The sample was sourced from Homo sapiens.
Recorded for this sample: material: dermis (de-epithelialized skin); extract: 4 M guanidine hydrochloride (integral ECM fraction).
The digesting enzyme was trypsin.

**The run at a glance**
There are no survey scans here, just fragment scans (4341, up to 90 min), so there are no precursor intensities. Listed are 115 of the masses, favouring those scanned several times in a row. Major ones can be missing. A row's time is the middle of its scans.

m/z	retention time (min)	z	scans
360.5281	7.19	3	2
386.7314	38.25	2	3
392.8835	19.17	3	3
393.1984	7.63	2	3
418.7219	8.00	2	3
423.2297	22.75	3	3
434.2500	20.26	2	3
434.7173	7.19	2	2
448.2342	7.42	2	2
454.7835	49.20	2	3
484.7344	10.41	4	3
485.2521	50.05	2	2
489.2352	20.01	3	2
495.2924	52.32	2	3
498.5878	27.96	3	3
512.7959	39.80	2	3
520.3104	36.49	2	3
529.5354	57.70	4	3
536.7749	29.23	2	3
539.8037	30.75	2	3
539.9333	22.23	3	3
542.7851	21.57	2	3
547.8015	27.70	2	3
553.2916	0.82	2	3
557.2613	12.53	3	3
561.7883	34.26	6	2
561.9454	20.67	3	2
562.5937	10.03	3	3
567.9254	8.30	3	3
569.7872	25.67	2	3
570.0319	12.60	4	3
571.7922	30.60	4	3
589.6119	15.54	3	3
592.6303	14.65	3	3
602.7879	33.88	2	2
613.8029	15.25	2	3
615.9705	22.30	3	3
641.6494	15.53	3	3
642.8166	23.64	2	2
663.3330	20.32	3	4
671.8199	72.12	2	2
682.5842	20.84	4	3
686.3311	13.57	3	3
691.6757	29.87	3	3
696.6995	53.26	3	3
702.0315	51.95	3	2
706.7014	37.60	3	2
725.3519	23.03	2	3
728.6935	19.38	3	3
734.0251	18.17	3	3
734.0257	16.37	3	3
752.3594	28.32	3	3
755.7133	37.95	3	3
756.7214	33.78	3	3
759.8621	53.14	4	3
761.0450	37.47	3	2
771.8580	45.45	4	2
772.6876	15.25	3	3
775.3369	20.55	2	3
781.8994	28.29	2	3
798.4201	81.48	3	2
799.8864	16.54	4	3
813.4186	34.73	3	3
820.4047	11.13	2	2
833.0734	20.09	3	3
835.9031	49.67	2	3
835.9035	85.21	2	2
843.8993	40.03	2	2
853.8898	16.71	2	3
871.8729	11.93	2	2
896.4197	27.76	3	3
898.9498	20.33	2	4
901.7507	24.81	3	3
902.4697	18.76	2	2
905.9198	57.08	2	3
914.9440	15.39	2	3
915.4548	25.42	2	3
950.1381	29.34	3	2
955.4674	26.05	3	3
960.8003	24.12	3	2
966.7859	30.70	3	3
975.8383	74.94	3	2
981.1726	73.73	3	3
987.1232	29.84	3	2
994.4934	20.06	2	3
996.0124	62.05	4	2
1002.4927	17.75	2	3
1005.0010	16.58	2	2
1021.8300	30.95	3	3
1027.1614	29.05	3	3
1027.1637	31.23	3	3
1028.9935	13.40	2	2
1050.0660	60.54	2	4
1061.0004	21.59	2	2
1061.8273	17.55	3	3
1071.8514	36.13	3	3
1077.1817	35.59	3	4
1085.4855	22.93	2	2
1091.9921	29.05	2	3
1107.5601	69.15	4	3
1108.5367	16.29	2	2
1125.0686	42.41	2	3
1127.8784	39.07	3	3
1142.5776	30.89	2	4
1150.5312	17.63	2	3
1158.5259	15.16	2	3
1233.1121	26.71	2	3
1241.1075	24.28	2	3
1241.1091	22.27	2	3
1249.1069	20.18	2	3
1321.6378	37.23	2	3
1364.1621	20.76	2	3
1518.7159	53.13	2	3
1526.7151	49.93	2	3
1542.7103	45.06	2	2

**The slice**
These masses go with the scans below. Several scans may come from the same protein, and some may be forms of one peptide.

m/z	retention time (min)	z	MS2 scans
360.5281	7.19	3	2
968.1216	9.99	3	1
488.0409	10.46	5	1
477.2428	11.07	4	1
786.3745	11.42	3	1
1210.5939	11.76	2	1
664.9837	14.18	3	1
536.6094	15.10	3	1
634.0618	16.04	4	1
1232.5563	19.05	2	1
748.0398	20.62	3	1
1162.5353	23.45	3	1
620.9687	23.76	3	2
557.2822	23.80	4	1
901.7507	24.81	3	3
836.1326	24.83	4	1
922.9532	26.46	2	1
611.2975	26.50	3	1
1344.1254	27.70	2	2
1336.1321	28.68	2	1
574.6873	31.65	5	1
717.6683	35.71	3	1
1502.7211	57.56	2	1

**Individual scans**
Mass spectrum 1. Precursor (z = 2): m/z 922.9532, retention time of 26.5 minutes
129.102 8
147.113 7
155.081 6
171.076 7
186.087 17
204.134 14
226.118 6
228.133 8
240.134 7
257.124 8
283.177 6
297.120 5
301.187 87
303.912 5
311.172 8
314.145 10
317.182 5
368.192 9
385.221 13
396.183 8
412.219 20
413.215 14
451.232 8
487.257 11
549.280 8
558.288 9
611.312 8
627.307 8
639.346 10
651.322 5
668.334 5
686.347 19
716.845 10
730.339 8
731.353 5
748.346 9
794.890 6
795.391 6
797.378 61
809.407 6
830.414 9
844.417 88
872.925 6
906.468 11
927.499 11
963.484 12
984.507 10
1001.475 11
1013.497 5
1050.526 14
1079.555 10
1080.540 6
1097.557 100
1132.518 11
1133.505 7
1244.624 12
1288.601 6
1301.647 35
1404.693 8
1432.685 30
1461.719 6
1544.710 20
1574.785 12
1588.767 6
What each peak is:
147.113,y1 +K
204.134,y2 +G
301.187,y3 +P
487.257,y5 +GE
558.288,y6 +A
686.347,y8 +GA
927.499,y10 +P[+15.9949]K
984.507,y11 +G
1097.557,y12 +P[+15.9949]
549.280,y12(2+)
1244.624,y13 +F
1301.647,y14 +G
651.322,y14(2+)
1432.685,y15 +M
716.845,y15(2+)
1588.767,y17 +GV
794.890,y17(2+)
830.414,y18(2+) +A
186.087,b2 +GQ
257.124,b3 +A
314.145,b4 +G
413.215,b5 +V
748.346,b8 +MGF
1544.710,b17
129.102,y1-H2O
283.177,y3-H2O
412.219,y4-H2O
611.312,y7-H2O
668.334,y8-H2O
1079.555,y12-H2O
1080.540,y12-NH3
297.120,b4-NH3
396.183,b5-NH3
730.339,b8-H2O
385.221,a5
155.081,internal-PG
171.076,internal-P[+15.9949]G
228.133,internal-AGV
795.391,y17(2+)+i
Call: GQAGVMGFP[+15.9949]GP[+15.9949]KGAAGEPGK, medium, 75%
From: Collagen alpha-1(I) chain (COL1A1, P02452), if the peptide is right

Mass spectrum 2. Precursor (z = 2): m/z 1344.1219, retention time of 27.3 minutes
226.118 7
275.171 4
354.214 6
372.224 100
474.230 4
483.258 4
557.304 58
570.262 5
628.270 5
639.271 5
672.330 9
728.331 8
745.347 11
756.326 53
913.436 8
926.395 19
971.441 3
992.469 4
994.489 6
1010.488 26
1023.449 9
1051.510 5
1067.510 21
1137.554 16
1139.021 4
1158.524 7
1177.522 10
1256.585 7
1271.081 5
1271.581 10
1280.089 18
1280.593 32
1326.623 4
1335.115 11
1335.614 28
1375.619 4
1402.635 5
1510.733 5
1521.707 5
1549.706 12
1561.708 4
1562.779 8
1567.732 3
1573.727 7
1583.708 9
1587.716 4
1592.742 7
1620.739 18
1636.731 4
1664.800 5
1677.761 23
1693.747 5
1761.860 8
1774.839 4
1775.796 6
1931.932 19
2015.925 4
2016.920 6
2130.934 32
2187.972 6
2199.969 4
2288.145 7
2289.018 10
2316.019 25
What each peak is:
275.171,y3 +GAK
372.224,y4 +P
557.304,y6 +GQ
672.330,y7 +D
913.436,y10 +P[+15.9949]GA
1010.488,y11 +P
1067.510,y12 +G
1510.733,y17
1567.732,y18 +G
1664.800,y19 +P
1761.860,y20 +P
1931.932,y22 +P[+15.9949]G
1137.554,y25(2+) +RGE
1280.089,y28(2+) +P[+15.9949]GD
570.262,b6
756.326,b8 +GE
926.395,b10 +P[+15.9949]G
1023.449,b11 +P
1177.522,b13 +PG
1402.635,b16 +PAG
1549.706,b17 +F
1620.739,b18 +A
1677.761,b19 +G
2015.925,b23
2130.934,b24 +D
2187.972,b25 +G
2316.019,b26 +Q
1158.524,b26(2+)
1271.081,b29(2+) +PGA
354.214,y4-H2O
483.258,y5-NH3
992.469,y11-H2O
1271.581,y28-NH3(2+)
728.331,a8
1521.707,a17
1592.742,a18
1335.115,precursor-H2O(2+)
1335.614,precursor-NH3(2+)
226.118,internal-QP
628.270,internal-P[+15.9949]GDRGE
1280.593,y28(2+)+i
2016.920,b23+i
Call: GAP[+15.9949]GDRGEP[+15.9949]GPPGPAGFAGPP[+15.9949]GADGQPGAK, low, 60%
From: Collagen alpha-1(I) chain (COL1A1, P02452), if the peptide is right

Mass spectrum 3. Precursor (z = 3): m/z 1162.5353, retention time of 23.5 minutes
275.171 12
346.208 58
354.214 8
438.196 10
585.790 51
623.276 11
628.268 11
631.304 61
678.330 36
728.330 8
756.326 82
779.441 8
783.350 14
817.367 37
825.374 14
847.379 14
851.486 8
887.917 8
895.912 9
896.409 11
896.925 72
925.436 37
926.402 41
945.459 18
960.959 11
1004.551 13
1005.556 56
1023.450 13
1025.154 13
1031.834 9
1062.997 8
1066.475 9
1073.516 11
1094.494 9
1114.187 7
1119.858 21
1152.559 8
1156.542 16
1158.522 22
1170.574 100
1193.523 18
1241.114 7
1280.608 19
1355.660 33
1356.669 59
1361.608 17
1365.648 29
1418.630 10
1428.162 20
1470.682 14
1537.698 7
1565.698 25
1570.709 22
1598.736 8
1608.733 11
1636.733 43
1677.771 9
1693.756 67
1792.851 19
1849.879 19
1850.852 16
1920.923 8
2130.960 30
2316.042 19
What each peak is:
275.171,y3 +GAK
346.208,y4 +A
631.304,y7 +P[+15.9949]GD
817.367,y9 +GE
945.459,y10 +K
1073.516,y12 +GA
1170.574,y13 +P
585.790,y13(2+)
1355.660,y15 +GQ
678.330,y15(2+)
1470.682,y16 +D
1598.736,y18 +GA
1792.851,y20 +PP
896.925,y20(2+)
1849.879,y21 +G
925.436,y21(2+)
1920.923,y22 +A
960.959,y22(2+)
1062.997,y24(2+) +GF
1280.608,y29(2+)
1365.648,y31(2+) +P[+15.9949]G
756.326,b8
926.402,b10 +P[+15.9949]G
1023.450,b11 +P
1193.523,b13 +P[+15.9949]G
1361.608,b15 +PA
1418.630,b16 +G
1565.698,b17 +F
783.350,b17(2+)
1636.733,b18 +A
1693.756,b19 +G
847.379,b19(2+)
895.912,b20(2+) +P
2130.960,b24
1094.494,b25(2+) +G
2316.042,b26 +Q
1158.522,b26(2+)
1428.162,b32(2+)
1570.709,b35(2+) +P[+15.9949]GD
1152.559,y13-H2O
1677.771,y19-H2O
887.917,y20-H2O(2+)
728.330,a8
1537.698,a17
1608.733,a18
1156.542,precursor-H2O(3+)
354.214,internal-PGAK
438.196,internal-P[+15.9949]GPP[+15.9949]G
628.268,internal-P[+15.9949]GDRGE
896.409,b20(2+)+i
Call: GAP[+15.9949]GDRGEP[+15.9949]GPP[+15.9949]GPAGFAGPPGADGQPGAKGEP[+15.9949]GDAGAK, medium, 65%
From: Collagen alpha-1(I) chain (COL1A1, P02452), if the peptide is right

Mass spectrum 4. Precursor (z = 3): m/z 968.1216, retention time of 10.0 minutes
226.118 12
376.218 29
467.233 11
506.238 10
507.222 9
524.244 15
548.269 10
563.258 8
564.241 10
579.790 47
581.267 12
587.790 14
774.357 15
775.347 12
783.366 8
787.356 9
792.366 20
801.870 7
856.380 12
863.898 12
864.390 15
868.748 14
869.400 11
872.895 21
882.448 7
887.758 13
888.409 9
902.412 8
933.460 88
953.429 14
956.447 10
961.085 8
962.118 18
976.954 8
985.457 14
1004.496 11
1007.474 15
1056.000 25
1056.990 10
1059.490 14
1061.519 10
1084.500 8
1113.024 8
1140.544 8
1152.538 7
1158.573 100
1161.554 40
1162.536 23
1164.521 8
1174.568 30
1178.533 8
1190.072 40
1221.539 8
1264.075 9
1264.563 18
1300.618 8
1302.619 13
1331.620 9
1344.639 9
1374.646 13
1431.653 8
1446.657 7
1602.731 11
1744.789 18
What each peak is:
376.218,y4
548.269,y6 +GD
933.460,y10
467.233,y10(2+)
1004.496,y11 +A
1061.519,y12 +G
1158.573,y13 +P
579.790,y13(2+)
1344.639,y15 +GE
1431.653,y16 +S
1602.731,y18 +GN
801.870,y18(2+)
1007.474,y22(2+)
1056.000,y23(2+) +P
1084.500,y24(2+) +G
1113.024,y25(2+) +G
1161.554,y26(2+) +P
1190.072,y27(2+) +G
1302.619,y29(2+) +PQ
887.758,y30(3+) +G
1374.646,y31(2+) +S
524.244,b6
581.267,b7 +G
792.366,b10 +PGG
1059.490,b13 +PP[+15.9949]G
1300.618,b15 +P[+15.9949]K
1744.789,b20
872.895,b20(2+)
985.457,b23(2+) +PGA
1264.075,b29(2+)
1152.538,y26-H2O(2+)
506.238,b6-H2O
507.222,b6-NH3
563.258,b7-H2O
564.241,b7-NH3
774.357,b10-H2O
775.347,b10-NH3
863.898,b20-H2O(2+)
864.390,b20-NH3(2+)
962.118,precursor-H2O(3+)
226.118,internal-PQ
Call: GPSGPQGPGGPP[+15.9949]GP[+15.9949]KGNSGEPGAP[+15.9949]GSKGDTGAK, medium, 70%
From: Collagen alpha-1(I) chain (COL1A1, P02452), if the peptide is right

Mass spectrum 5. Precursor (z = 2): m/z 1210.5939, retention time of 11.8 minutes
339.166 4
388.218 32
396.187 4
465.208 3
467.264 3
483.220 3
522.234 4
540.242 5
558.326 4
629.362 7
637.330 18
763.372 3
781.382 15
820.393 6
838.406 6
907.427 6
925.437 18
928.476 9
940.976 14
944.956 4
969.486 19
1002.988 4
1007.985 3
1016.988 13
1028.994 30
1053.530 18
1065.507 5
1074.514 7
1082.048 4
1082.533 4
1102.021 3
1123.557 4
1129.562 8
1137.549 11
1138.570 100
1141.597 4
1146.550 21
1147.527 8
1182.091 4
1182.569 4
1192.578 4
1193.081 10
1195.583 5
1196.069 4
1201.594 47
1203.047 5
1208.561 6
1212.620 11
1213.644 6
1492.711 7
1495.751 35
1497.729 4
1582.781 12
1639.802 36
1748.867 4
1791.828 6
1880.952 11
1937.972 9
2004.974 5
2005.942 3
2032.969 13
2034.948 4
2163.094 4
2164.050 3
What each peak is:
388.218,y4
558.326,y6 +GL
629.362,y7 +A
928.476,y10 +P[+15.9949]GE
1141.597,y12 +GR
1212.620,y13 +A
1495.751,y16 +PGE
1582.781,y17 +S
1639.802,y18 +G
1880.952,y20 +P[+15.9949]K
940.976,y20(2+)
1937.972,y21 +G
969.486,y21(2+)
1053.530,y23(2+) +PA
2163.094,y24 +G
1082.048,y24(2+)
1138.570,y25(2+) +P[+15.9949]
1182.091,y26(2+) +S
483.220,b6
540.242,b7 +G
781.382,b9 +P[+15.9949]K
838.406,b10 +G
925.437,b11 +S
1208.561,b14 +PGE
1492.711,b17 +AGR
1791.828,b20 +P[+15.9949]GE
2032.969,b23 +AGL
1016.988,b23(2+)
1102.021,b25(2+) +P[+15.9949]G
1137.549,b26(2+) +A
1129.562,y25-H2O(2+)
465.208,b6-H2O
522.234,b7-H2O
763.372,b9-H2O
907.427,b11-H2O
1007.985,b23-H2O(2+)
2004.974,a23
1201.594,precursor-H2O(2+)
339.166,internal-P[+15.9949]GPA
396.187,internal-P[+15.9949]GPAG
467.264,internal-PAGP[+15.9949]K
Call: GSP[+15.9949]GPAGP[+15.9949]KGSPGEAGRP[+15.9949]GEAGLP[+15.9949]GAK, medium, 75%
From: Collagen alpha-1(I) chain (COL1A1, P02452), if the peptide is right

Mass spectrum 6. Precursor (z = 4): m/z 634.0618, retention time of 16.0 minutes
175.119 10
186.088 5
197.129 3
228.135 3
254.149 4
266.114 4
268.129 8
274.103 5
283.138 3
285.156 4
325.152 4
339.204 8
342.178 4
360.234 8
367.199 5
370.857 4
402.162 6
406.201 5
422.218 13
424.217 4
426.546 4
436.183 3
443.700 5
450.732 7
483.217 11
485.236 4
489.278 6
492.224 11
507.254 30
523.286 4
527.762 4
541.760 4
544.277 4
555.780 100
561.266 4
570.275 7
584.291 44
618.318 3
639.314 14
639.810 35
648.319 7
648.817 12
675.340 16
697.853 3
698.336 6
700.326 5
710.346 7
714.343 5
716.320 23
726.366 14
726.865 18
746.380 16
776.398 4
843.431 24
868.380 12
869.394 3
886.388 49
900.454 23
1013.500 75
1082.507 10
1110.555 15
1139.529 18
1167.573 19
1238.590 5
What each peak is:
175.119,y1 +R
360.234,y3 +GK
489.278,y4 +E
618.318,y5 +E
675.340,y6 +G
746.380,y7 +A
843.431,y8 +P
422.218,y8(2+)
900.454,y9 +G
450.732,y9(2+)
1013.500,y10 +P[+15.9949]
507.254,y10(2+)
1110.555,y11 +P
555.780,y11(2+)
370.857,y11(3+)
1167.573,y12 +G
584.291,y12(2+)
648.319,y13(2+) +Q
697.853,y14(2+) +V
726.366,y15(2+) +G
274.103,b3 +GDT
402.162,b5 +GA
716.320,b8 +KGE
886.388,b10 +P[+15.9949]G
443.700,b10(2+)
492.224,b11(2+) +P
1082.507,b12 +V
541.760,b12(2+)
1139.529,b13 +G
570.275,b13(2+)
1238.590,b14 +V
639.314,y13-H2O(2+)
639.810,y13-NH3(2+)
868.380,b10-H2O
483.217,b11-H2O(2+)
561.266,b13-H2O(2+)
186.088,internal-QG
197.129,internal-PV
228.135,internal-VQ
254.149,internal-GPV
268.129,internal-P[+15.9949]GP
283.138,internal-QGP
285.156,internal-GVQ
325.152,internal-GPP[+15.9949]G
342.178,internal-GVQG
367.199,internal-P[+15.9949]GPV
424.217,internal-P[+15.9949]GPVG
523.286,internal-P[+15.9949]GPVGV
726.865,y15(2+)+i
Call: GDTGAKGEP[+15.9949]GPVGVQGPP[+15.9949]GPAGEEGKR, medium, 75%
From: Collagen alpha-1(I) chain (COL1A1, P02452), if the peptide is right

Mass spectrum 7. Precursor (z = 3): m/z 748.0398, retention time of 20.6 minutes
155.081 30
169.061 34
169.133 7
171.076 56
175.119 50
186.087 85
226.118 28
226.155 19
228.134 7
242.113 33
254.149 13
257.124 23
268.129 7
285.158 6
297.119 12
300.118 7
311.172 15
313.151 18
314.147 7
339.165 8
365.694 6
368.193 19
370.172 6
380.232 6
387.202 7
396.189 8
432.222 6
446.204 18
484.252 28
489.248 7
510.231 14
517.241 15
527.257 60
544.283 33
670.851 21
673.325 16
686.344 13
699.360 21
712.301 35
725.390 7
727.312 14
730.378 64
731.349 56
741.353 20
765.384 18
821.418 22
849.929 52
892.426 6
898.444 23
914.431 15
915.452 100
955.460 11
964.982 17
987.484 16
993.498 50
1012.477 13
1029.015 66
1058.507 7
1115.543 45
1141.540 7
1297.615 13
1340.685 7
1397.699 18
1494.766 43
What each peak is:
175.119,y1 +R
432.222,y4 +AGE
730.378,y7 +P[+15.9949]GK
365.694,y7(2+)
987.484,y10 +AGE
1058.507,y11 +A
1115.543,y12 +G
1340.685,y14 +PK
670.851,y14(2+)
1397.699,y15 +G
699.360,y15(2+)
1494.766,y16 +P
821.418,y17(2+) +F
849.929,y18(2+) +G
915.452,y19(2+) +M
964.982,y20(2+) +V
993.498,y21(2+) +G
1029.015,y22(2+) +A
686.344,y22(3+)
186.087,b2 +GQ
257.124,b3 +A
314.147,b4 +G
898.444,y9-H2O
169.061,b2-NH3
297.119,b4-NH3
396.189,b5-NH3
155.081,internal-PG
171.076,internal-P[+15.9949]G
226.155,internal-PK
228.134,internal-AGV
300.118,internal-GEP[+15.9949]
380.232,internal-PGPK
Call: GQAGVMGFPGPKGAAGEP[+15.9949]GKAGER, medium, 70%
From: Collagen alpha-1(I) chain (COL1A1, P02452), if the peptide is right

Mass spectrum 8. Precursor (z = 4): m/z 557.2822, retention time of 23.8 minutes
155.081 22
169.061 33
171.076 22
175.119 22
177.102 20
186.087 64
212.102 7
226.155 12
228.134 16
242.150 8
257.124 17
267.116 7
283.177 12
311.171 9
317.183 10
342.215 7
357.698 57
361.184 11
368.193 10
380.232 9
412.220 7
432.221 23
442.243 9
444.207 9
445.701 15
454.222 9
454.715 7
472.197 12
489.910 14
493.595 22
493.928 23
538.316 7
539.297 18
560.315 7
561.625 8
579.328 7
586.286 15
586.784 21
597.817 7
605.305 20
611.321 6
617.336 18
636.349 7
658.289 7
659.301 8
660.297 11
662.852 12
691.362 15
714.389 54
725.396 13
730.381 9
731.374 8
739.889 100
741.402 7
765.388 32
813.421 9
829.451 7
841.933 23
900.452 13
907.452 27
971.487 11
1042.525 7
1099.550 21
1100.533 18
What each peak is:
175.119,y1 +R
361.184,y3 +GE
432.221,y4 +A
560.315,y5 +K
617.336,y6 +G
714.389,y7 +P
357.698,y7(2+)
900.452,y9 +GE
971.487,y10 +A
1042.525,y11 +A
1099.550,y12 +G
662.852,y14(2+) +PK
691.362,y15(2+) +G
739.889,y16(2+) +P
493.595,y16(3+)
813.421,y17(2+) +F
841.933,y18(2+) +G
561.625,y18(3+)
907.452,y19(2+) +M
605.305,y19(3+)
186.087,b2 +GQ
257.124,b3 +A
731.374,y16-NH3(2+)
169.061,b2-NH3
155.081,internal-PG
226.155,internal-PK
228.134,internal-AGV
283.177,internal-GPK
380.232,internal-PGPK
412.220,internal-EPGK
493.928,y16(3+)+i
Call: GQAGVMGFPGPKGAAGEPGKAGER, high, 99%
From: Collagen alpha-1(I) chain (COL1A1, P02452)

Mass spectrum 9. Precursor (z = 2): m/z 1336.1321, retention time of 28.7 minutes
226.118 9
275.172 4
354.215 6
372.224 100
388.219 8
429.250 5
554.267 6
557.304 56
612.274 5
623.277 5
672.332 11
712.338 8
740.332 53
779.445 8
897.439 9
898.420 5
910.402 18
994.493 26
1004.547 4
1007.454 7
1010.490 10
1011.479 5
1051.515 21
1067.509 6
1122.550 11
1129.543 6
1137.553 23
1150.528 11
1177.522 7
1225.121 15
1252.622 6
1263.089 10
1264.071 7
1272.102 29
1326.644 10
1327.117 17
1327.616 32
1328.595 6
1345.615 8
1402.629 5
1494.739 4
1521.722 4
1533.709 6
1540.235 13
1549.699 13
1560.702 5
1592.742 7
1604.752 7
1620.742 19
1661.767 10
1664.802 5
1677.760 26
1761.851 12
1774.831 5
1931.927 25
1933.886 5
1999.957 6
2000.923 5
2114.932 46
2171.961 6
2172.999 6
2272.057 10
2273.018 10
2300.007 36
What each peak is:
275.172,y3 +GAK
372.224,y4 +P
557.304,y6 +GQ
672.332,y7 +D
897.439,y10 +PGA
994.493,y11 +P
1051.515,y12 +G
1122.550,y13 +A
1326.644,y15 +GF
1494.739,y17 +PA
1664.802,y19 +P[+15.9949]G
1761.851,y20 +P
1931.927,y22 +P[+15.9949]G
1137.553,y25(2+) +RGE
1272.102,y28(2+) +PGD
226.118,b3 +GAP
554.267,b6 +GDR
740.332,b8 +GE
910.402,b10 +P[+15.9949]G
1007.454,b11 +P
1177.522,b13 +P[+15.9949]G
1345.615,b15 +PA
1402.629,b16 +G
1549.699,b17 +F
1620.742,b18 +A
1677.760,b19 +G
1774.831,b20 +P
2114.932,b24
2171.961,b25 +G
2300.007,b26 +Q
1150.528,b26(2+)
1263.089,b29(2+) +PGA
354.215,y4-H2O
1328.595,b15-NH3
712.338,a8
1592.742,a18
1327.117,precursor-H2O(2+)
1327.616,precursor-NH3(2+)
612.274,internal-PGDRGE
Call: GAPGDRGEP[+15.9949]GPP[+15.9949]GPAGFAGPPGADGQPGAK, medium, 75%
From: Collagen alpha-1(I) chain (COL1A1, P02452), if the peptide is right

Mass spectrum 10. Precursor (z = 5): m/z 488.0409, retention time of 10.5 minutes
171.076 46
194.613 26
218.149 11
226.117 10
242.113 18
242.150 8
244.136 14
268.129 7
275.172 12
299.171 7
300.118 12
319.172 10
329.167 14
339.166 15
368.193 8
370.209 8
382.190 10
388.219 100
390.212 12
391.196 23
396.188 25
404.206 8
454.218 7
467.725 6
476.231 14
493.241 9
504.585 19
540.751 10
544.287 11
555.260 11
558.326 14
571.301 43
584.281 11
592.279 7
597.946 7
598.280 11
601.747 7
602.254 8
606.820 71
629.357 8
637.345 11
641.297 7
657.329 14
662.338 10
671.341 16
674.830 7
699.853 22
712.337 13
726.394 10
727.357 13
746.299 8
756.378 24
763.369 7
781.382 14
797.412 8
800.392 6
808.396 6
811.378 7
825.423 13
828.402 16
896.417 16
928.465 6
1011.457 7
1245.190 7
What each peak is:
218.149,y2 +AK
275.172,y3 +G
388.219,y4 +P[+15.9949]
194.613,y4(2+)
558.326,y6 +GL
629.357,y7 +A
928.465,y10 +P[+15.9949]GE
571.301,y12(2+) +GR
606.820,y13(2+) +A
671.341,y14(2+) +E
699.853,y15(2+) +G
756.378,y16(2+) +P[+15.9949]
504.585,y16(3+)
828.402,y18(2+) +GS
781.382,b9
391.196,b9(2+)
811.378,b18(2+)
370.209,y4-H2O
797.412,y9-H2O
662.338,y14-H2O(2+)
763.369,b9-H2O
382.190,b9-H2O(2+)
454.218,b11-H2O(2+)
171.076,internal-P[+15.9949]G
226.117,internal-GPA
242.113,internal-AGP[+15.9949]
242.150,internal-P[+15.9949]K
268.129,internal-P[+15.9949]GP
299.171,internal-GP[+15.9949]K
300.118,internal-P[+15.9949]GE
339.166,internal-P[+15.9949]GPA
396.188,internal-P[+15.9949]GPAG
584.281,internal-P[+15.9949]GEAGR
Call: GSP[+15.9949]GPAGP[+15.9949]KGSP[+15.9949]GEAGRP[+15.9949]GEAGLP[+15.9949]GAK, low, 40% / GSP[+15.9949]GP[+15.9949]AGPKGSP[+15.9949]GEAGRP[+15.9949]GEAGLP[+15.9949]GAK, very low, 30%
Localization is not certain.
From: Collagen alpha-1(I) chain (COL1A1, P02452), if the peptide is right

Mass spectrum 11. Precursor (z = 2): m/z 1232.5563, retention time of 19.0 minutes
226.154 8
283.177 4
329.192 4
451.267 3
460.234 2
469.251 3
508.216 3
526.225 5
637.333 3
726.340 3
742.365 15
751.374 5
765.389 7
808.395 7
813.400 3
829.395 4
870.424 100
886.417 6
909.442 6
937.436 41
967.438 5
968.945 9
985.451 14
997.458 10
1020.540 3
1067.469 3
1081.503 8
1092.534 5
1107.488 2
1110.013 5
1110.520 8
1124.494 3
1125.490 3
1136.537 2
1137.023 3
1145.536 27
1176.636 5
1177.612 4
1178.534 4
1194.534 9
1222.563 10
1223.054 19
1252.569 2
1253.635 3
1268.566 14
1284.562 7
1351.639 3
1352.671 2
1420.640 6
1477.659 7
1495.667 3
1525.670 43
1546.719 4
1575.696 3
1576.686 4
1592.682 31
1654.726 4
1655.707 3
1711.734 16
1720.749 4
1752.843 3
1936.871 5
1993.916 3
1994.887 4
What each peak is:
329.192,y3 +GPR
829.395,y8
886.417,y9 +G
1284.562,y13
1525.670,y16 +PGS
1654.726,y17 +E
1711.734,y18 +G
1936.871,y20 +PK
968.945,y20(2+)
1993.916,y21 +G
997.458,y21(2+)
1081.503,y23(2+) +PA
1110.013,y24(2+) +G
1145.536,y25(2+) +A
526.225,b7
751.374,b9 +PK
808.395,b10 +G
937.436,b11 +E
1178.534,b14 +PGS
1576.686,b18
1067.469,b24(2+)
1136.537,y25-H2O(2+)
1137.023,y25-NH3(2+)
1194.534,y26-NH3(2+)
508.216,b7-H2O
909.442,a11
1222.563,precursor-H2O(2+)
1223.054,precursor-NH3(2+)
226.154,internal-PK
283.177,internal-GPK
451.267,internal-PAGPK
1110.520,y24(2+)+i
Call: GDAGPAGPKGEPGSPGEN[+0.9840]GAPGQM[+15.9949]GPR selected as M+2, medium, 70%
From: Collagen alpha-1(I) chain (COL1A1, P02452), if the peptide is right

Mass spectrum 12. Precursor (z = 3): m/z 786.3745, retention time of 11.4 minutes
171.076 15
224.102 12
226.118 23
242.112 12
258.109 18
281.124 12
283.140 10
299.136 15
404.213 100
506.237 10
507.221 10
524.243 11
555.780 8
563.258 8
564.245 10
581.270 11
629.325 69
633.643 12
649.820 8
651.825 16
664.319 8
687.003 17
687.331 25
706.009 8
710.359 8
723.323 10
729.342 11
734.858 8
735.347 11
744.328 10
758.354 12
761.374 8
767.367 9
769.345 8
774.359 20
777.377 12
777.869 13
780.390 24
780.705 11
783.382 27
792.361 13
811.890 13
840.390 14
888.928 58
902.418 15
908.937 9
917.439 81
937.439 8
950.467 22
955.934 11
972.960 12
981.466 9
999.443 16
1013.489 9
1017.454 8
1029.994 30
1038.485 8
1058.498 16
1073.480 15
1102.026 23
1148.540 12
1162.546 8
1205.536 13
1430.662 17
What each peak is:
404.213,y4
629.325,y7 +PGA
758.354,y8 +E
902.418,y10 +SG
1073.480,y12 +GN
649.820,y14(2+) +PK
734.858,y16(2+) +P[+15.9949]G
783.382,y17(2+) +P
811.890,y18(2+) +G
840.390,y19(2+) +G
888.928,y20(2+) +P
917.439,y21(2+) +G
981.466,y22(2+) +Q
1029.994,y23(2+) +P
1058.498,y24(2+) +G
706.009,y24(3+)
1102.026,y25(2+) +S
767.367,y26(3+) +P
242.112,b3 +GPS
299.136,b4 +G
524.243,b6 +PQ
581.270,b7 +G
735.347,b9 +PG
792.361,b10 +G
999.443,y11-NH3
908.937,y21-NH3(2+)
972.960,y22-NH3(2+)
224.102,b3-H2O
281.124,b4-H2O
506.237,b6-H2O
507.221,b6-NH3
563.258,b7-H2O
564.245,b7-NH3
774.359,b10-H2O
780.705,precursor-NH3(3+)
171.076,internal-P[+15.9949]G
226.118,internal-PQ
258.109,internal-P[+15.9949]GS
283.140,internal-GPQ
Call: GPSGPQGPGGPP[+15.9949]GPKGNSGEPGAP[+15.9949]GSK, medium, 70%
From: Collagen alpha-1(I) chain (COL1A1, P02452), if the peptide is right

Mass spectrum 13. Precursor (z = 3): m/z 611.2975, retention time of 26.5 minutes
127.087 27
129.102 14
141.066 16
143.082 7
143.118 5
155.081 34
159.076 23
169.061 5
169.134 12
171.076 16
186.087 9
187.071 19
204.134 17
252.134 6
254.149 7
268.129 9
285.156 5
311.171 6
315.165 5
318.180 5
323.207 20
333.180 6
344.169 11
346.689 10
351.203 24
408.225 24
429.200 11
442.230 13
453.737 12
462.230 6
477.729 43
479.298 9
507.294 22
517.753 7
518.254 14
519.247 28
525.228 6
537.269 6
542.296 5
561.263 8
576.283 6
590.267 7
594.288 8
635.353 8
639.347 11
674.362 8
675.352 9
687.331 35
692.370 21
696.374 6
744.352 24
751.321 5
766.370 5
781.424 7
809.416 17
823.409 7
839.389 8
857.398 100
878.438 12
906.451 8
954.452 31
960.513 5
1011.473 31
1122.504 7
What each peak is:
204.134,y2 +GK
333.180,y3 +E
687.331,y7
344.169,y7(2+)
744.352,y8 +G
857.398,y9 +P[+15.9949]
429.200,y9(2+)
954.452,y10 +P
477.729,y10(2+)
1011.473,y11 +G
823.409,y18(2+)
187.071,b2 +GE
537.269,b6
594.288,b7 +G
878.438,b10 +VQG
129.102,y1-H2O
315.165,y3-H2O
839.389,y9-H2O
1122.504,y12-NH3
561.263,y12-H2O(2+)
766.370,y17-NH3(2+)
169.061,b2-H2O
159.076,a2
127.087,internal-PG-CO
143.082,internal-P[+15.9949]G-CO
155.081,internal-PG
171.076,internal-P[+15.9949]G
186.087,internal-QG
252.134,internal-PGP
254.149,internal-GPV
268.129,internal-GPP[+15.9949]
285.156,internal-GVQ
311.171,internal-GPVG
351.203,internal-PGPV
408.225,internal-PGPVG
507.294,internal-PGPVGV
525.228,internal-P[+15.9949]GPAGE
Call: GEPGPVGVQGPP[+15.9949]GPAGEEGK, fairly high, 90%
From: Collagen alpha-1(I) chain (COL1A1, P02452)

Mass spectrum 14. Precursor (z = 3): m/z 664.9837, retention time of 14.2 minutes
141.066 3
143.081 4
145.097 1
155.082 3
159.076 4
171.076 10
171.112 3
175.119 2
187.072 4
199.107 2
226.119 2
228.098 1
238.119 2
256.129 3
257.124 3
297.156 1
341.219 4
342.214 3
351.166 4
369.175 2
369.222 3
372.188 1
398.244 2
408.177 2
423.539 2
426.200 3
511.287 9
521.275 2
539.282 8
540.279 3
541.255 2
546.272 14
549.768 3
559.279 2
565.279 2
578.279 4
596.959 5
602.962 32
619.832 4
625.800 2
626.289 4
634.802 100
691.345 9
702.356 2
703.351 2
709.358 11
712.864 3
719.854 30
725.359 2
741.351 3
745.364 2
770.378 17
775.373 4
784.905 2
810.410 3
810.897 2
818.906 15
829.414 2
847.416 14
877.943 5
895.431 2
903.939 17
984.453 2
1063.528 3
What each peak is:
175.119,y1 +R
549.768,y11(2+)
578.279,y12(2+) +G
634.802,y13(2+) +P[+15.9949]
691.345,y14(2+) +L
719.854,y15(2+) +G
770.378,y16(2+) +T
818.906,y17(2+) +P
847.416,y18(2+) +G
565.279,y18(3+)
903.939,y19(2+) +P[+15.9949]
602.962,y19(3+)
187.072,b2 +GE
984.453,y10-NH3
541.255,y11-NH3(2+)
625.800,y13-H2O(2+)
626.289,y13-NH3(2+)
159.076,a2
143.081,internal-P[+15.9949]G-CO
155.082,internal-GP
171.076,internal-P[+15.9949]G
171.112,internal-GL
199.107,internal-PT
228.098,internal-GGP[+15.9949]
238.119,internal-GPT-H2O
256.129,internal-GPT
369.175,internal-P[+15.9949]GPT
426.200,internal-P[+15.9949]GPTG
539.282,internal-P[+15.9949]GPTGL
Call: GEP[+15.9949]GPTGLP[+15.9949]GPP[+15.9949]GERGGP[+15.9949]GSR, medium, 75%
From: Collagen alpha-1(I) chain (COL1A1, P02452), if the peptide is right

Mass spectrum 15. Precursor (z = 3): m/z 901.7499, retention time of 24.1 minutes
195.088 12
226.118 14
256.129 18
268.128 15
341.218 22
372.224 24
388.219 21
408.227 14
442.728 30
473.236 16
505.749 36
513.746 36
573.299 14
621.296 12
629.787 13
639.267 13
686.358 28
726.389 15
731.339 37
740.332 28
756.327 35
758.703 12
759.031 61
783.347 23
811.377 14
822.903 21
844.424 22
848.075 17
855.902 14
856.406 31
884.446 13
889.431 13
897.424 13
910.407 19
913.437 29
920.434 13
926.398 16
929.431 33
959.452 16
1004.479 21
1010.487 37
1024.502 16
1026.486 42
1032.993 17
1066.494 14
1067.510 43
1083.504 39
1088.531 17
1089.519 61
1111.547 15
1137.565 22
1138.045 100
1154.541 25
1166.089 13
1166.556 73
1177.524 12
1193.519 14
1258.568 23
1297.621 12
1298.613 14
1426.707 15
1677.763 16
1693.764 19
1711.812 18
What each peak is:
388.219,y4
573.299,y6 +GQ
929.431,y10
1026.486,y11 +P
513.746,y11(2+)
1083.504,y12 +G
1154.541,y13 +A
889.431,y20(2+)
756.327,b8
926.398,b10 +P[+15.9949]G
1177.524,b13 +PPG
1677.763,b19
226.118,internal-GPA
268.128,internal-P[+15.9949]GP
Call: GAP[+15.9949]GDRGEP[+15.9949]GPPGPAGFAGPP[+15.9949]GADGQP[+15.9949]GAK, very low, 20% / GAP[+15.9949]GDRGEPGPP[+15.9949]GPAGFAGPP[+15.9949]GADGQP[+15.9949]GAK, very low, 10%
Localization is not certain.
From: Collagen alpha-1(I) chain (COL1A1, P02452), if the peptide is right

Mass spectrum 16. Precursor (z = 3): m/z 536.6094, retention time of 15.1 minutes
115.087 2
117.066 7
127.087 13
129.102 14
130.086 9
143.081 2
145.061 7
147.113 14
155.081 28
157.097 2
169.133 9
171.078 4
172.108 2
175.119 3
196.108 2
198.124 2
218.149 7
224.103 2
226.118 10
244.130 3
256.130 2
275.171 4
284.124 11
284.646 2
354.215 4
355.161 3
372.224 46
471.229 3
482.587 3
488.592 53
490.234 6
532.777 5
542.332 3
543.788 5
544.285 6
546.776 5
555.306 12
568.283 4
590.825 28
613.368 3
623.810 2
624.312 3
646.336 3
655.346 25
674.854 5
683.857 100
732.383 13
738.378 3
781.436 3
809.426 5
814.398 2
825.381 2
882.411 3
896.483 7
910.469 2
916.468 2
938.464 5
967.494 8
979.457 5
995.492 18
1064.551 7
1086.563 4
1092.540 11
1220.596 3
What each peak is:
147.113,y1 +K
218.149,y2 +A
275.171,y3 +G
372.224,y4 +P
542.332,y6 +GL
613.368,y7 +A
896.483,y10 +PGE
555.306,y12(2+) +GR
590.825,y13(2+) +A
655.346,y14(2+) +E
683.857,y15(2+) +G
732.383,y16(2+) +P
488.592,y16(3+)
145.061,b2 +GS
129.102,y1-H2O
130.086,y1-NH3
354.215,y4-H2O
646.336,y14-H2O(2+)
674.854,y15-H2O(2+)
224.103,b3-H2O
117.066,a2
127.087,internal-PG-CO
155.081,internal-PG
226.118,internal-PGA
284.124,internal-PGE
355.161,internal-PGEA
568.283,internal-PGEAGR
Call: GSPGEAGRPGEAGLPGAK, high, 99%
From: Collagen alpha-1(I) chain (COL1A1, P02452)

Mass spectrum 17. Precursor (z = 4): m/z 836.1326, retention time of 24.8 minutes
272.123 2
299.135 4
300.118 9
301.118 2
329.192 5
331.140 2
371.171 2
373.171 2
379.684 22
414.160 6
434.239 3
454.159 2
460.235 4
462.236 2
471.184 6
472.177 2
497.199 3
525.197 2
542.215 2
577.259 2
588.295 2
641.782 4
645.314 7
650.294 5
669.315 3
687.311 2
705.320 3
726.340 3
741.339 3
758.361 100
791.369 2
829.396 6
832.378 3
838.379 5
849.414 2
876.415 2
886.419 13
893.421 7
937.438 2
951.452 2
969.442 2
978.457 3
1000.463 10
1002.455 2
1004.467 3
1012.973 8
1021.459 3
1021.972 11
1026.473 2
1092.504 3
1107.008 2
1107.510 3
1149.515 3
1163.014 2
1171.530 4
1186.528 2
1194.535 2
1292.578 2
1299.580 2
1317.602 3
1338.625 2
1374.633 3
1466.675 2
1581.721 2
What each peak is: -
Call: no confident match

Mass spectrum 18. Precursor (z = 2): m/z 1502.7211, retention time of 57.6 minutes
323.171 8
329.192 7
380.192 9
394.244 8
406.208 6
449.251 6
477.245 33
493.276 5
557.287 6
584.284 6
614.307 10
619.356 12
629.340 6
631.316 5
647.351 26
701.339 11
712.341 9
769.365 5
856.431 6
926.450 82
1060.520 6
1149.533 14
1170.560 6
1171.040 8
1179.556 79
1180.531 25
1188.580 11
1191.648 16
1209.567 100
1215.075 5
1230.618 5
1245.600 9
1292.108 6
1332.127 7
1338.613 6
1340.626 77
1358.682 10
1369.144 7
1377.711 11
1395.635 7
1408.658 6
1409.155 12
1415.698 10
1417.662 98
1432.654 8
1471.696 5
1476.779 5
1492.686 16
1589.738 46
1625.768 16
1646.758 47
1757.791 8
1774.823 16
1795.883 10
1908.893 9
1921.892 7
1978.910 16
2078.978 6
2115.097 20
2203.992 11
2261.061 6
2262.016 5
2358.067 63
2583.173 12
What each peak is:
329.192,y3 +GPR
557.287,y5 +PM
614.307,y6 +G
701.339,y7 +S
926.450,y10 +PGA
1209.567,y13 +PGE
1338.613,y14 +E
1395.635,y15 +G
1492.686,y16 +P
1589.738,y17 +P
1646.758,y18 +G
1774.823,y19 +Q
1921.892,y20 +F
1978.910,y21 +G
2203.992,y23 +PQ
2261.061,y24 +G
2358.067,y25 +P
1179.556,y25(2+)
1215.075,y26(2+) +A
2583.173,y28 +PG
1292.108,y28(2+)
1340.626,y29(2+) +P
1369.144,y30(2+) +G
1417.662,y31(2+) +P
647.351,b8
1230.618,b14
1358.682,b15 +Q
1415.698,b16 +G
1795.883,b20
2078.978,b23 +PGE
1757.791,y19-NH3
1170.560,y25-H2O(2+)
1171.040,y25-NH3(2+)
1332.127,y29-NH3(2+)
1408.658,y31-H2O(2+)
1409.155,y31-NH3(2+)
629.340,b8-H2O
619.356,a8
323.171,internal-PPGA
380.192,internal-PGPQ
406.208,internal-PGPPG
477.245,internal-PGPPGA
584.284,internal-PGPQGF
Call: GLPGPPGAPGPQGFQGPPGEPGEPGASGPMGPR, high, 99%
From: Collagen alpha-1(I) chain (COL1A1, P02452)

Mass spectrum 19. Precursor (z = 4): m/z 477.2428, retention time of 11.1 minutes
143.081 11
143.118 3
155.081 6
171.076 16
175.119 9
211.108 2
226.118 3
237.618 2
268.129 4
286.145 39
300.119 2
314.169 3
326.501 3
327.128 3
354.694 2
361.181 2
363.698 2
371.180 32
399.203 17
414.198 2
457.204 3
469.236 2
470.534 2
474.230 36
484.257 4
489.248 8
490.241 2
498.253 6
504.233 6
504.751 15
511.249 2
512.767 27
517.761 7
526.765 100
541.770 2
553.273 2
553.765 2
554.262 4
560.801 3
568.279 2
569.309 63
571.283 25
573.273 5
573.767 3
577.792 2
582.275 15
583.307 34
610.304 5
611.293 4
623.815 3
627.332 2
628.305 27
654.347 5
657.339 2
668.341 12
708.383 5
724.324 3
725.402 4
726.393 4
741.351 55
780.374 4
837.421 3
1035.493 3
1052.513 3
What each peak is:
175.119,y1 +R
361.181,y3 +GE
474.230,y4 +P[+15.9949]
237.618,y4(2+)
571.283,y5 +P
286.145,y5(2+)
628.305,y6 +G
741.351,y7 +P[+15.9949]
371.180,y7(2+)
627.332,b6
314.169,b6(2+)
399.203,b8(2+) +P[+15.9949]G
498.253,b10(2+) +PT
1052.513,b11 +G
526.765,b11(2+)
583.307,b12(2+) +L
668.341,b14(2+) +P[+15.9949]G
457.204,y4-NH3
553.273,y5-H2O
554.262,y5-NH3
724.324,y7-NH3
610.304,b6-NH3
780.374,b8-NH3
489.248,b10-H2O(2+)
1035.493,b11-NH3
517.761,b11-H2O(2+)
143.081,internal-P[+15.9949]G-CO
155.081,internal-GP
171.076,internal-P[+15.9949]G
211.108,internal-PP[+15.9949]
268.129,internal-P[+15.9949]GP
300.119,internal-GEP[+15.9949]
Call: RGARGEP[+15.9949]GPTGLP[+15.9949]GPP[+15.9949]GER, medium, 75%
From: Collagen alpha-1(I) chain (COL1A1, P02452), if the peptide is right

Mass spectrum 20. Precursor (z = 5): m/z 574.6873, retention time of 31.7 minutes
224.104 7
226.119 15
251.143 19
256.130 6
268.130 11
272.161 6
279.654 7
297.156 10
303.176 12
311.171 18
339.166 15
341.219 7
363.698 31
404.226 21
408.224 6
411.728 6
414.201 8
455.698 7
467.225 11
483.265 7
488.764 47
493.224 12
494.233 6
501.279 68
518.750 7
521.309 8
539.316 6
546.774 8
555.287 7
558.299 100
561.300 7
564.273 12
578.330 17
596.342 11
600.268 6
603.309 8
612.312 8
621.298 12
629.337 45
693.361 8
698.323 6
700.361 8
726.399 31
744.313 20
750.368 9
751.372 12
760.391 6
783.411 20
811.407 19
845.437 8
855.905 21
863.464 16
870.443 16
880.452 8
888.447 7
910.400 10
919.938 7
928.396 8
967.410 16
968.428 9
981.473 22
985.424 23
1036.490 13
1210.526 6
What each peak is:
303.176,y3 +GAR
404.226,y4 +T
501.279,y5 +P
251.143,y5(2+)
558.299,y6 +G
279.654,y6(2+)
629.337,y7 +A
363.698,y8(2+) +P
783.411,y9 +G
870.443,y10 +S
855.905,y19(2+)
919.938,y21(2+) +GA
272.161,b3 +GLT
539.316,b6 +GPI
596.342,b7 +G
863.464,b10 +PP[+15.9949]G
483.265,y5-H2O
612.312,y7-NH3
311.171,b4-H2O
408.224,b5-H2O
521.309,b6-H2O
578.330,b7-H2O
226.119,internal-GPA
256.130,internal-TGP
268.130,internal-GPP[+15.9949]
297.156,internal-PAGA
339.166,internal-P[+15.9949]GPA
414.201,internal-P[+15.9949]GDK
467.225,internal-P[+15.9949]GPAGA
Call: GLTGPIGPP[+15.9949]GPAGAP[+15.9949]GDKGESGPSGPAGPTGAR, very low, 30% / GLTGPIGPP[+15.9949]GPAGAPGDKGESGP[+15.9949]SGPAGPTGAR, very low, 5%
Localization is not certain.
From: Collagen alpha-1(I) chain (COL1A1, P02452), if the peptide is right

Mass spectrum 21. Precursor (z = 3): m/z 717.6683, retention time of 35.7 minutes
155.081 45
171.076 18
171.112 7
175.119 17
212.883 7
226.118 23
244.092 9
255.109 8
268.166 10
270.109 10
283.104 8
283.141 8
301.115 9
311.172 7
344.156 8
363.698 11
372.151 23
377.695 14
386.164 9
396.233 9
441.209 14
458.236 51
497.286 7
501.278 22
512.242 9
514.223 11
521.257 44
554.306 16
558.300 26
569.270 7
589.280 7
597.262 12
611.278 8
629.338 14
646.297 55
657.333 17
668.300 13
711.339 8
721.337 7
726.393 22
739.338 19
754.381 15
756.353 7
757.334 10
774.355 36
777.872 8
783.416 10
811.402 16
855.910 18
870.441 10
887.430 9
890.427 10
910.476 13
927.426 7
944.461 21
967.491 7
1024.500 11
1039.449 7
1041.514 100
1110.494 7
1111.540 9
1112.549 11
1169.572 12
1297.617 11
What each peak is:
175.119,y1 +R
458.236,y4 +PGE
589.280,y5 +M
646.297,y6 +G
774.355,y7 +Q
887.430,y8 +L
944.461,y9 +G
1041.514,y10 +P
521.257,y10(2+)
1112.549,y11 +A
1169.572,y12 +G
1297.617,y13 +Q
721.337,y15(2+) +GS
777.872,y16(2+) +P[+15.9949]
890.427,y19(2+) +PGA
244.092,b3 +GDA
301.115,b4 +G
372.151,b5 +A
597.262,b8 +PGA
1039.449,b13
1110.494,b14 +A
344.156,y3-NH3
441.209,y4-NH3
756.353,y7-H2O
757.334,y7-NH3
927.426,y9-NH3
1024.500,y10-NH3
283.104,b4-H2O
569.270,a8
155.081,internal-PG
171.076,internal-P[+15.9949]G
171.112,internal-GL
226.118,internal-GAP
268.166,internal-PGL
283.141,internal-GAPG
386.164,internal-P[+15.9949]GSQ
514.223,internal-P[+15.9949]GSQGA
Call: GDAGAPGAP[+15.9949]GSQGAPGLQGMPGER, fairly high, 85%
From: Collagen alpha-1(I) chain (COL1A1, P02452)

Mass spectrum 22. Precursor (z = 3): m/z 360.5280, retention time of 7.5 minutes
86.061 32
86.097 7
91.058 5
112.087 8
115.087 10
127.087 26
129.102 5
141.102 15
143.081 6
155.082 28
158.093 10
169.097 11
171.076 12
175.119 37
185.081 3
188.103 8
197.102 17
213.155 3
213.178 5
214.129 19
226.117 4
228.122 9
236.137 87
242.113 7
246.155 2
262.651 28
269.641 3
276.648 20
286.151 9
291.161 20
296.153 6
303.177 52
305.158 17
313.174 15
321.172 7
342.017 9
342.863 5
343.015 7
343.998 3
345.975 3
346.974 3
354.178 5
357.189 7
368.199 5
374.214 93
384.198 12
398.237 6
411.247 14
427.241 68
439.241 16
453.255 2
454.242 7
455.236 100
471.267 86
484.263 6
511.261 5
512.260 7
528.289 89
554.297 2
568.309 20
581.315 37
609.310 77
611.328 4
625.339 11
What each peak is:
175.119,y1 +R
246.155,y2 +A
303.177,y3 +G
374.214,y4 +A
471.267,y5 +P
236.137,y5(2+)
528.289,y6 +G
625.339,y7 +P
313.174,y7(2+)
214.129,b2 +GR
384.198,b4 +P[+15.9949]G
455.236,b5 +A
228.122,b5(2+)
276.648,b6(2+) +P
609.310,b7 +G
305.158,b7(2+)
158.093,y1-NH3
286.151,y3-NH3
357.189,y4-NH3
454.242,y5-NH3
511.261,y6-NH3
197.102,b2-NH3
296.153,b7-H2O(2+)
427.241,a5
581.315,a7
127.087,internal-PG-CO
141.102,internal-AP-CO
143.081,internal-P[+15.9949]G-CO
155.082,internal-PG
169.097,internal-AP
171.076,internal-P[+15.9949]G
226.117,internal-GAP
242.113,internal-P[+15.9949]GA
112.087,imm. R-NH3
Call: GRP[+15.9949]GAPGPAGAR, medium, 70%
From: Collagen alpha-1(I) chain (COL1A1, P02452), if the peptide is right

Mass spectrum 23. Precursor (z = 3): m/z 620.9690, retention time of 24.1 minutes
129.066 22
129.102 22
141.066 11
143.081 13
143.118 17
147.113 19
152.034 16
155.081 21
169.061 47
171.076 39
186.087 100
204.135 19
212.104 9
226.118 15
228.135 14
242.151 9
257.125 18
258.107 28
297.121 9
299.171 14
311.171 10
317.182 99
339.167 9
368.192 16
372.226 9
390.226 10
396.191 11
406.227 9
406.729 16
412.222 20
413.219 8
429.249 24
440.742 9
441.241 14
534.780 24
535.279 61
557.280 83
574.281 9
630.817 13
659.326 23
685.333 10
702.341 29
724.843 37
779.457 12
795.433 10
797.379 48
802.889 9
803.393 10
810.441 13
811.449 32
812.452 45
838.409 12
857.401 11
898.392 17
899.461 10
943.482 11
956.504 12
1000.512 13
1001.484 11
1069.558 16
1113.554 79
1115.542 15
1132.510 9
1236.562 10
Compared with scan 8, this peptide measures about 365.21 Da lighter. Shared peaks include that scan's b2 and b3. Moved by the same mass, divided by the ion's charge: scan 8's y16(2+) to 557.280 (y12(2+) here), y17(2+) to 630.817 (y13(2+) here), y18(2+) to 659.326 (y14(2+) here), y19(2+) to 724.843 (y15(2+) here).
What each peak is:
147.113,y1 +K
204.135,y2 +G
317.182,y3 +P[+15.9949]
574.281,y6 +AGE
702.341,y8 +GA
943.482,y10 +P[+15.9949]K
1000.512,y11 +G
1113.554,y12 +P[+15.9949]
557.280,y12(2+)
630.817,y13(2+) +F
659.326,y14(2+) +G
724.843,y15(2+) +M
802.889,y17(2+) +GV
838.409,y18(2+) +A
186.087,b2 +GQ
257.125,b3 +A
413.219,b5 +GV
129.102,y1-H2O
299.171,y3-H2O
169.061,b2-NH3
297.121,b4-NH3
396.191,b5-NH3
129.066,internal-AG
143.081,internal-AA
171.076,internal-P[+15.9949]G
228.135,internal-AGV
242.151,internal-P[+15.9949]K
258.107,internal-AGE
412.222,internal-P[+15.9949]GP[+15.9949]K
803.393,y17(2+)+i
Call: GQAGVMGFP[+15.9949]GP[+15.9949]KGAAGEP[+15.9949]GK, medium, 75%
From: Collagen alpha-1(I) chain (COL1A1, P02452), if the peptide is right

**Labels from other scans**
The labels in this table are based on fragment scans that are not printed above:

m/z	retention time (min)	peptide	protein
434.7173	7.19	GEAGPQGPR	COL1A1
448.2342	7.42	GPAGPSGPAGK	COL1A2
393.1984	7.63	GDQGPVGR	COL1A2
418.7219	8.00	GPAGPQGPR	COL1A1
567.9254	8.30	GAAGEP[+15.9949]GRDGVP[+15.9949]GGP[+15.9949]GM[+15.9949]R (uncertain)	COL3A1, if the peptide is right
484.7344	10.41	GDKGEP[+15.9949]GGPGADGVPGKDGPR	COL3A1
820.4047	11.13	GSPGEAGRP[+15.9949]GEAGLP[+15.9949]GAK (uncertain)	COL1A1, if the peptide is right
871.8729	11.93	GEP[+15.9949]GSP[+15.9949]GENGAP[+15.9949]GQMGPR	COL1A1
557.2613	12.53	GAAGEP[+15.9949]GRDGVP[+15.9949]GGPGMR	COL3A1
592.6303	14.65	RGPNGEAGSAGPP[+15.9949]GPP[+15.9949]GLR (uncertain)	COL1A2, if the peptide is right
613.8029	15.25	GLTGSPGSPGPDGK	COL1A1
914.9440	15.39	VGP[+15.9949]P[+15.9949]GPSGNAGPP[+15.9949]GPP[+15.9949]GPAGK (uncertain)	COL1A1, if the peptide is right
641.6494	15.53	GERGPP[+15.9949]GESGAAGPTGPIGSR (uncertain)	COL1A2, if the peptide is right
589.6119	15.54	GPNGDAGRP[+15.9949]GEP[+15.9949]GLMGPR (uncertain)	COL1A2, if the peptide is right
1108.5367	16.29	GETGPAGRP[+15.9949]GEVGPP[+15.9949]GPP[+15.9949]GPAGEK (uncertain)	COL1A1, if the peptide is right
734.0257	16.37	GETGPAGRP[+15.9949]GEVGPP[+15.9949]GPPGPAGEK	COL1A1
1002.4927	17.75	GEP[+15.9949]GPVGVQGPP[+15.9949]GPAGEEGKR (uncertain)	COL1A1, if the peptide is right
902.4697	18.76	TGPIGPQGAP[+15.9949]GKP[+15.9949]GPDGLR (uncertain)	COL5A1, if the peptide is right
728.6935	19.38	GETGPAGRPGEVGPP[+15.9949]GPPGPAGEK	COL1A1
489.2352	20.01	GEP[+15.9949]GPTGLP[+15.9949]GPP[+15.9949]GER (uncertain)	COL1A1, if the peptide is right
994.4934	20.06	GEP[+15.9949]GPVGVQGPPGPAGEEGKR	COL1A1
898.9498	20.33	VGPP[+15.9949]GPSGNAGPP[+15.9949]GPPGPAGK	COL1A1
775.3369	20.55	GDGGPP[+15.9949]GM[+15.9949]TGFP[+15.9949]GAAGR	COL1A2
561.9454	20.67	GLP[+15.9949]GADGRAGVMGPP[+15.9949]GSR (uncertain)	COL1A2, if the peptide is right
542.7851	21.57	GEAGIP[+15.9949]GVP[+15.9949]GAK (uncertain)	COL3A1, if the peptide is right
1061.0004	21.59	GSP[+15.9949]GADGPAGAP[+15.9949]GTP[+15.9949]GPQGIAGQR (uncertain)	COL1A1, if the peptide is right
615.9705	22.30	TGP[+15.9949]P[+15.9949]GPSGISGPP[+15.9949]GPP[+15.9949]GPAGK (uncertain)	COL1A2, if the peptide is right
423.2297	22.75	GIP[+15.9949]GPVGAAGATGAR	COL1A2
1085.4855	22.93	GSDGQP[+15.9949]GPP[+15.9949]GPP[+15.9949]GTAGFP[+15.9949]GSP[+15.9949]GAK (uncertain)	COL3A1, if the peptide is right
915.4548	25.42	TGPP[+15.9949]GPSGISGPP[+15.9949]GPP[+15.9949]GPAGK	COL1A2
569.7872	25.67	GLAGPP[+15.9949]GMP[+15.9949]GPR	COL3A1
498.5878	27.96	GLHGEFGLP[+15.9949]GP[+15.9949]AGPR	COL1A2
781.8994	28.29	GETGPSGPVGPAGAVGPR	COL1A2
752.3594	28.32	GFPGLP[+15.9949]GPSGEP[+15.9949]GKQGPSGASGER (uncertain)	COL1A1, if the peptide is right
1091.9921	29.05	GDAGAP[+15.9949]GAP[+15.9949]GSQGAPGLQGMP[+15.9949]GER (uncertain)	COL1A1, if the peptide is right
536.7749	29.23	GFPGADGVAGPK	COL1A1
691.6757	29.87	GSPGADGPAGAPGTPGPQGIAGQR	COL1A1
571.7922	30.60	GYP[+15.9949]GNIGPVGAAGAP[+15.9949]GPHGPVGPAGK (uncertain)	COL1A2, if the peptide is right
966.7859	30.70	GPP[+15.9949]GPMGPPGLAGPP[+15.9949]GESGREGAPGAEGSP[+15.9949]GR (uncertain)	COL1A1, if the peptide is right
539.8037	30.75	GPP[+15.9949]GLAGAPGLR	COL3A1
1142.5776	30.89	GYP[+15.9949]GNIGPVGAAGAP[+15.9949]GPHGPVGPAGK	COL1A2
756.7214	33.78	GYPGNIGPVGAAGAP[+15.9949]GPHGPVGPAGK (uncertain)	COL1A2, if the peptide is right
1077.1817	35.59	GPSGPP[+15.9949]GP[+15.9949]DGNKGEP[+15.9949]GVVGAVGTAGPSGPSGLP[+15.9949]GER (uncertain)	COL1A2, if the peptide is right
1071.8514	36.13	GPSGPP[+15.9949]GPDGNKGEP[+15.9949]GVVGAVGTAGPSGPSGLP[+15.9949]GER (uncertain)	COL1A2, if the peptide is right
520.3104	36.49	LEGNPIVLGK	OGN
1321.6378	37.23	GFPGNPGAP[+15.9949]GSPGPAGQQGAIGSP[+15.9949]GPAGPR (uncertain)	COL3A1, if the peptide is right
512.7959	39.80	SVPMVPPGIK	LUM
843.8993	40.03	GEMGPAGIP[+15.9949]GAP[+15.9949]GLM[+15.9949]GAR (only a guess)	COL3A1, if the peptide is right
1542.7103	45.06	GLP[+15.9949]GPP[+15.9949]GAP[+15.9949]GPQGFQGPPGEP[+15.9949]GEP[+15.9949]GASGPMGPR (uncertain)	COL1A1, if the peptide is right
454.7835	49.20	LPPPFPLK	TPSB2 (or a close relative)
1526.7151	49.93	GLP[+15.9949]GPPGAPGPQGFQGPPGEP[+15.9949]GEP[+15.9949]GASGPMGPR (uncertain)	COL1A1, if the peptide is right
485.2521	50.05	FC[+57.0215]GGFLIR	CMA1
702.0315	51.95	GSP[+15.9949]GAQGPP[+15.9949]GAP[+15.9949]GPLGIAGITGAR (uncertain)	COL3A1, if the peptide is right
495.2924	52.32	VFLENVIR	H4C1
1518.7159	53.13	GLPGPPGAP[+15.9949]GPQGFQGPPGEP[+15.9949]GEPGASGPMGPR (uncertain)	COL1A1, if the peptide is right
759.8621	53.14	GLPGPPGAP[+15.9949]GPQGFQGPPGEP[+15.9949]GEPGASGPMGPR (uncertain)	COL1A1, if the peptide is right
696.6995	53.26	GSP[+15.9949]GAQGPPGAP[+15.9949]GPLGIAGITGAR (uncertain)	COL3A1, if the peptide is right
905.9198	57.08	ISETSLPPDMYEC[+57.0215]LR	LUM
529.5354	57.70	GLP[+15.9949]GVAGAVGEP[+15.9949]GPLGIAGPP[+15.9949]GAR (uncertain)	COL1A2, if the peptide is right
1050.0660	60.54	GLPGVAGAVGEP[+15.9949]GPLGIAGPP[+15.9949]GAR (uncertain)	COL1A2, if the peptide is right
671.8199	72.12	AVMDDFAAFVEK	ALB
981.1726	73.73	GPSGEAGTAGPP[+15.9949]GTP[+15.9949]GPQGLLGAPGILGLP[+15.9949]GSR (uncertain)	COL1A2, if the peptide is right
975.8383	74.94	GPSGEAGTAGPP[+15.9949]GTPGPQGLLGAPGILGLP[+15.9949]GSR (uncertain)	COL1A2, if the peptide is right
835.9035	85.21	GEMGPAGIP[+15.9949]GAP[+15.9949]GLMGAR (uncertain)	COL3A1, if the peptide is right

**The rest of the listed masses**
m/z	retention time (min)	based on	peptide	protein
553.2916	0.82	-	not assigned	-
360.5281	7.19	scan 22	GRP[+15.9949]GAPGPAGAR (uncertain)	COL1A1, if the peptide is right
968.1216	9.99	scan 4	GPSGPQGPGGPP[+15.9949]GP[+15.9949]KGNSGEPGAP[+15.9949]GSKGDTGAK (uncertain)	COL1A1, if the peptide is right
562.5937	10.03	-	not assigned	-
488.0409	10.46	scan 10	GSP[+15.9949]GPAGP[+15.9949]KGSP[+15.9949]GEAGRP[+15.9949]GEAGLP[+15.9949]GAK (only a guess)	COL1A1, if the peptide is right
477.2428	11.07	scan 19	RGARGEP[+15.9949]GPTGLP[+15.9949]GPP[+15.9949]GER (uncertain)	COL1A1, if the peptide is right
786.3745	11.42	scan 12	GPSGPQGPGGPP[+15.9949]GPKGNSGEPGAP[+15.9949]GSK (uncertain)	COL1A1, if the peptide is right
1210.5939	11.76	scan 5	GSP[+15.9949]GPAGP[+15.9949]KGSPGEAGRP[+15.9949]GEAGLP[+15.9949]GAK (uncertain)	COL1A1, if the peptide is right
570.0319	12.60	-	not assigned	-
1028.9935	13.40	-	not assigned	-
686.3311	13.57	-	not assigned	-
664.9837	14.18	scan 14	GEP[+15.9949]GPTGLP[+15.9949]GPP[+15.9949]GERGGP[+15.9949]GSR (uncertain)	COL1A1, if the peptide is right
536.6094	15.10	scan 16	GSPGEAGRPGEAGLPGAK	COL1A1
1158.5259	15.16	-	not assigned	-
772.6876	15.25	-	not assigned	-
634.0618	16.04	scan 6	GDTGAKGEP[+15.9949]GPVGVQGPP[+15.9949]GPAGEEGKR (uncertain)	COL1A1, if the peptide is right
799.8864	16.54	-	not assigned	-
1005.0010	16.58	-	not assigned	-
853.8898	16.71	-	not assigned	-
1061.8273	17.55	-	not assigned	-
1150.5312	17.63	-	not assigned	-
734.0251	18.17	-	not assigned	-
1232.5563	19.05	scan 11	GDAGPAGPKGEPGSPGEN[+0.9840]GAPGQM[+15.9949]GPR selected as M+2 (uncertain)	COL1A1, if the peptide is right
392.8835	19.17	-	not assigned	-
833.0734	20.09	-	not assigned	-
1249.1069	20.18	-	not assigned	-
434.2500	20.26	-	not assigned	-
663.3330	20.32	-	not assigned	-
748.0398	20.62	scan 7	GQAGVMGFPGPKGAAGEP[+15.9949]GKAGER (uncertain)	COL1A1, if the peptide is right
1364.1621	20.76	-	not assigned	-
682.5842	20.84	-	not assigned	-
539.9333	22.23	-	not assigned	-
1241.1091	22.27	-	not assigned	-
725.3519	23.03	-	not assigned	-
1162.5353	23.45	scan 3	GAP[+15.9949]GDRGEP[+15.9949]GPP[+15.9949]GPAGFAGPPGADGQPGAKGEP[+15.9949]GDAGAK (uncertain)	COL1A1, if the peptide is right
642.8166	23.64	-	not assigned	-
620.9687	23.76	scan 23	GQAGVMGFP[+15.9949]GP[+15.9949]KGAAGEP[+15.9949]GK (uncertain)	COL1A1, if the peptide is right
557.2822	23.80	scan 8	GQAGVMGFPGPKGAAGEPGKAGER	COL1A1
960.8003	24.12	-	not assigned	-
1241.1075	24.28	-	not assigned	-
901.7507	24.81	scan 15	GAP[+15.9949]GDRGEP[+15.9949]GPPGPAGFAGPP[+15.9949]GADGQP[+15.9949]GAK (only a guess)	COL1A1, if the peptide is right
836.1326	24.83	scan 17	not assigned	-
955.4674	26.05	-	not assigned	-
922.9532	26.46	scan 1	GQAGVMGFP[+15.9949]GP[+15.9949]KGAAGEPGK (uncertain)	COL1A1, if the peptide is right
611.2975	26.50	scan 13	GEPGPVGVQGPP[+15.9949]GPAGEEGK	COL1A1
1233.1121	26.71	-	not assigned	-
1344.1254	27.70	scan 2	GAP[+15.9949]GDRGEP[+15.9949]GPPGPAGFAGPP[+15.9949]GADGQPGAK (uncertain)	COL1A1, if the peptide is right
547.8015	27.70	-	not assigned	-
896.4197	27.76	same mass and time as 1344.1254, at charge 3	GAP[+15.9949]GDRGEP[+15.9949]GPPGPAGFAGPP[+15.9949]GADGQPGAK (uncertain)	COL1A1, if the peptide is right
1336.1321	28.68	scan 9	GAPGDRGEP[+15.9949]GPP[+15.9949]GPAGFAGPPGADGQPGAK (uncertain)	COL1A1, if the peptide is right
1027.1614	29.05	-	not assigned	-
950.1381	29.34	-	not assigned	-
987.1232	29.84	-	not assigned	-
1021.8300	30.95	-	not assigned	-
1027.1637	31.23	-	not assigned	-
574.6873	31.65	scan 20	GLTGPIGPP[+15.9949]GPAGAP[+15.9949]GDKGESGPSGPAGPTGAR (only a guess)	COL1A1, if the peptide is right
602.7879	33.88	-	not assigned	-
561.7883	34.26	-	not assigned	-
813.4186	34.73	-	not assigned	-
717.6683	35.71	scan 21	GDAGAPGAP[+15.9949]GSQGAPGLQGMPGER	COL1A1
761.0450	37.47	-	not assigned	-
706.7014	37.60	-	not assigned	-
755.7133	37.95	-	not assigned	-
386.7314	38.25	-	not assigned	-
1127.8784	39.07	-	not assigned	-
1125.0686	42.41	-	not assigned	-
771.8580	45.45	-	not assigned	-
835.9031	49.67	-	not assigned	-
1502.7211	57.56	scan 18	GLPGPPGAPGPQGFQGPPGEPGEPGASGPMGPR	COL1A1
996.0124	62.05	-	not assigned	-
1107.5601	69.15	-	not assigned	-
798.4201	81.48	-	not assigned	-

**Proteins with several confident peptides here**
- Scans 8, 13, 16, 18 and 21: 5 peptides of Collagen alpha-1(I) chain (COL1A1, P02452). These scans cover residues 188-220, 449-468, 521-538, 575-598 and 710-733 of its 1464 residues. Scans 1, 2, 3, 4, 5, 6, 7, 9, 10, 11, 12, 14, 15, 19, 20, 22 and 23 may belong here too.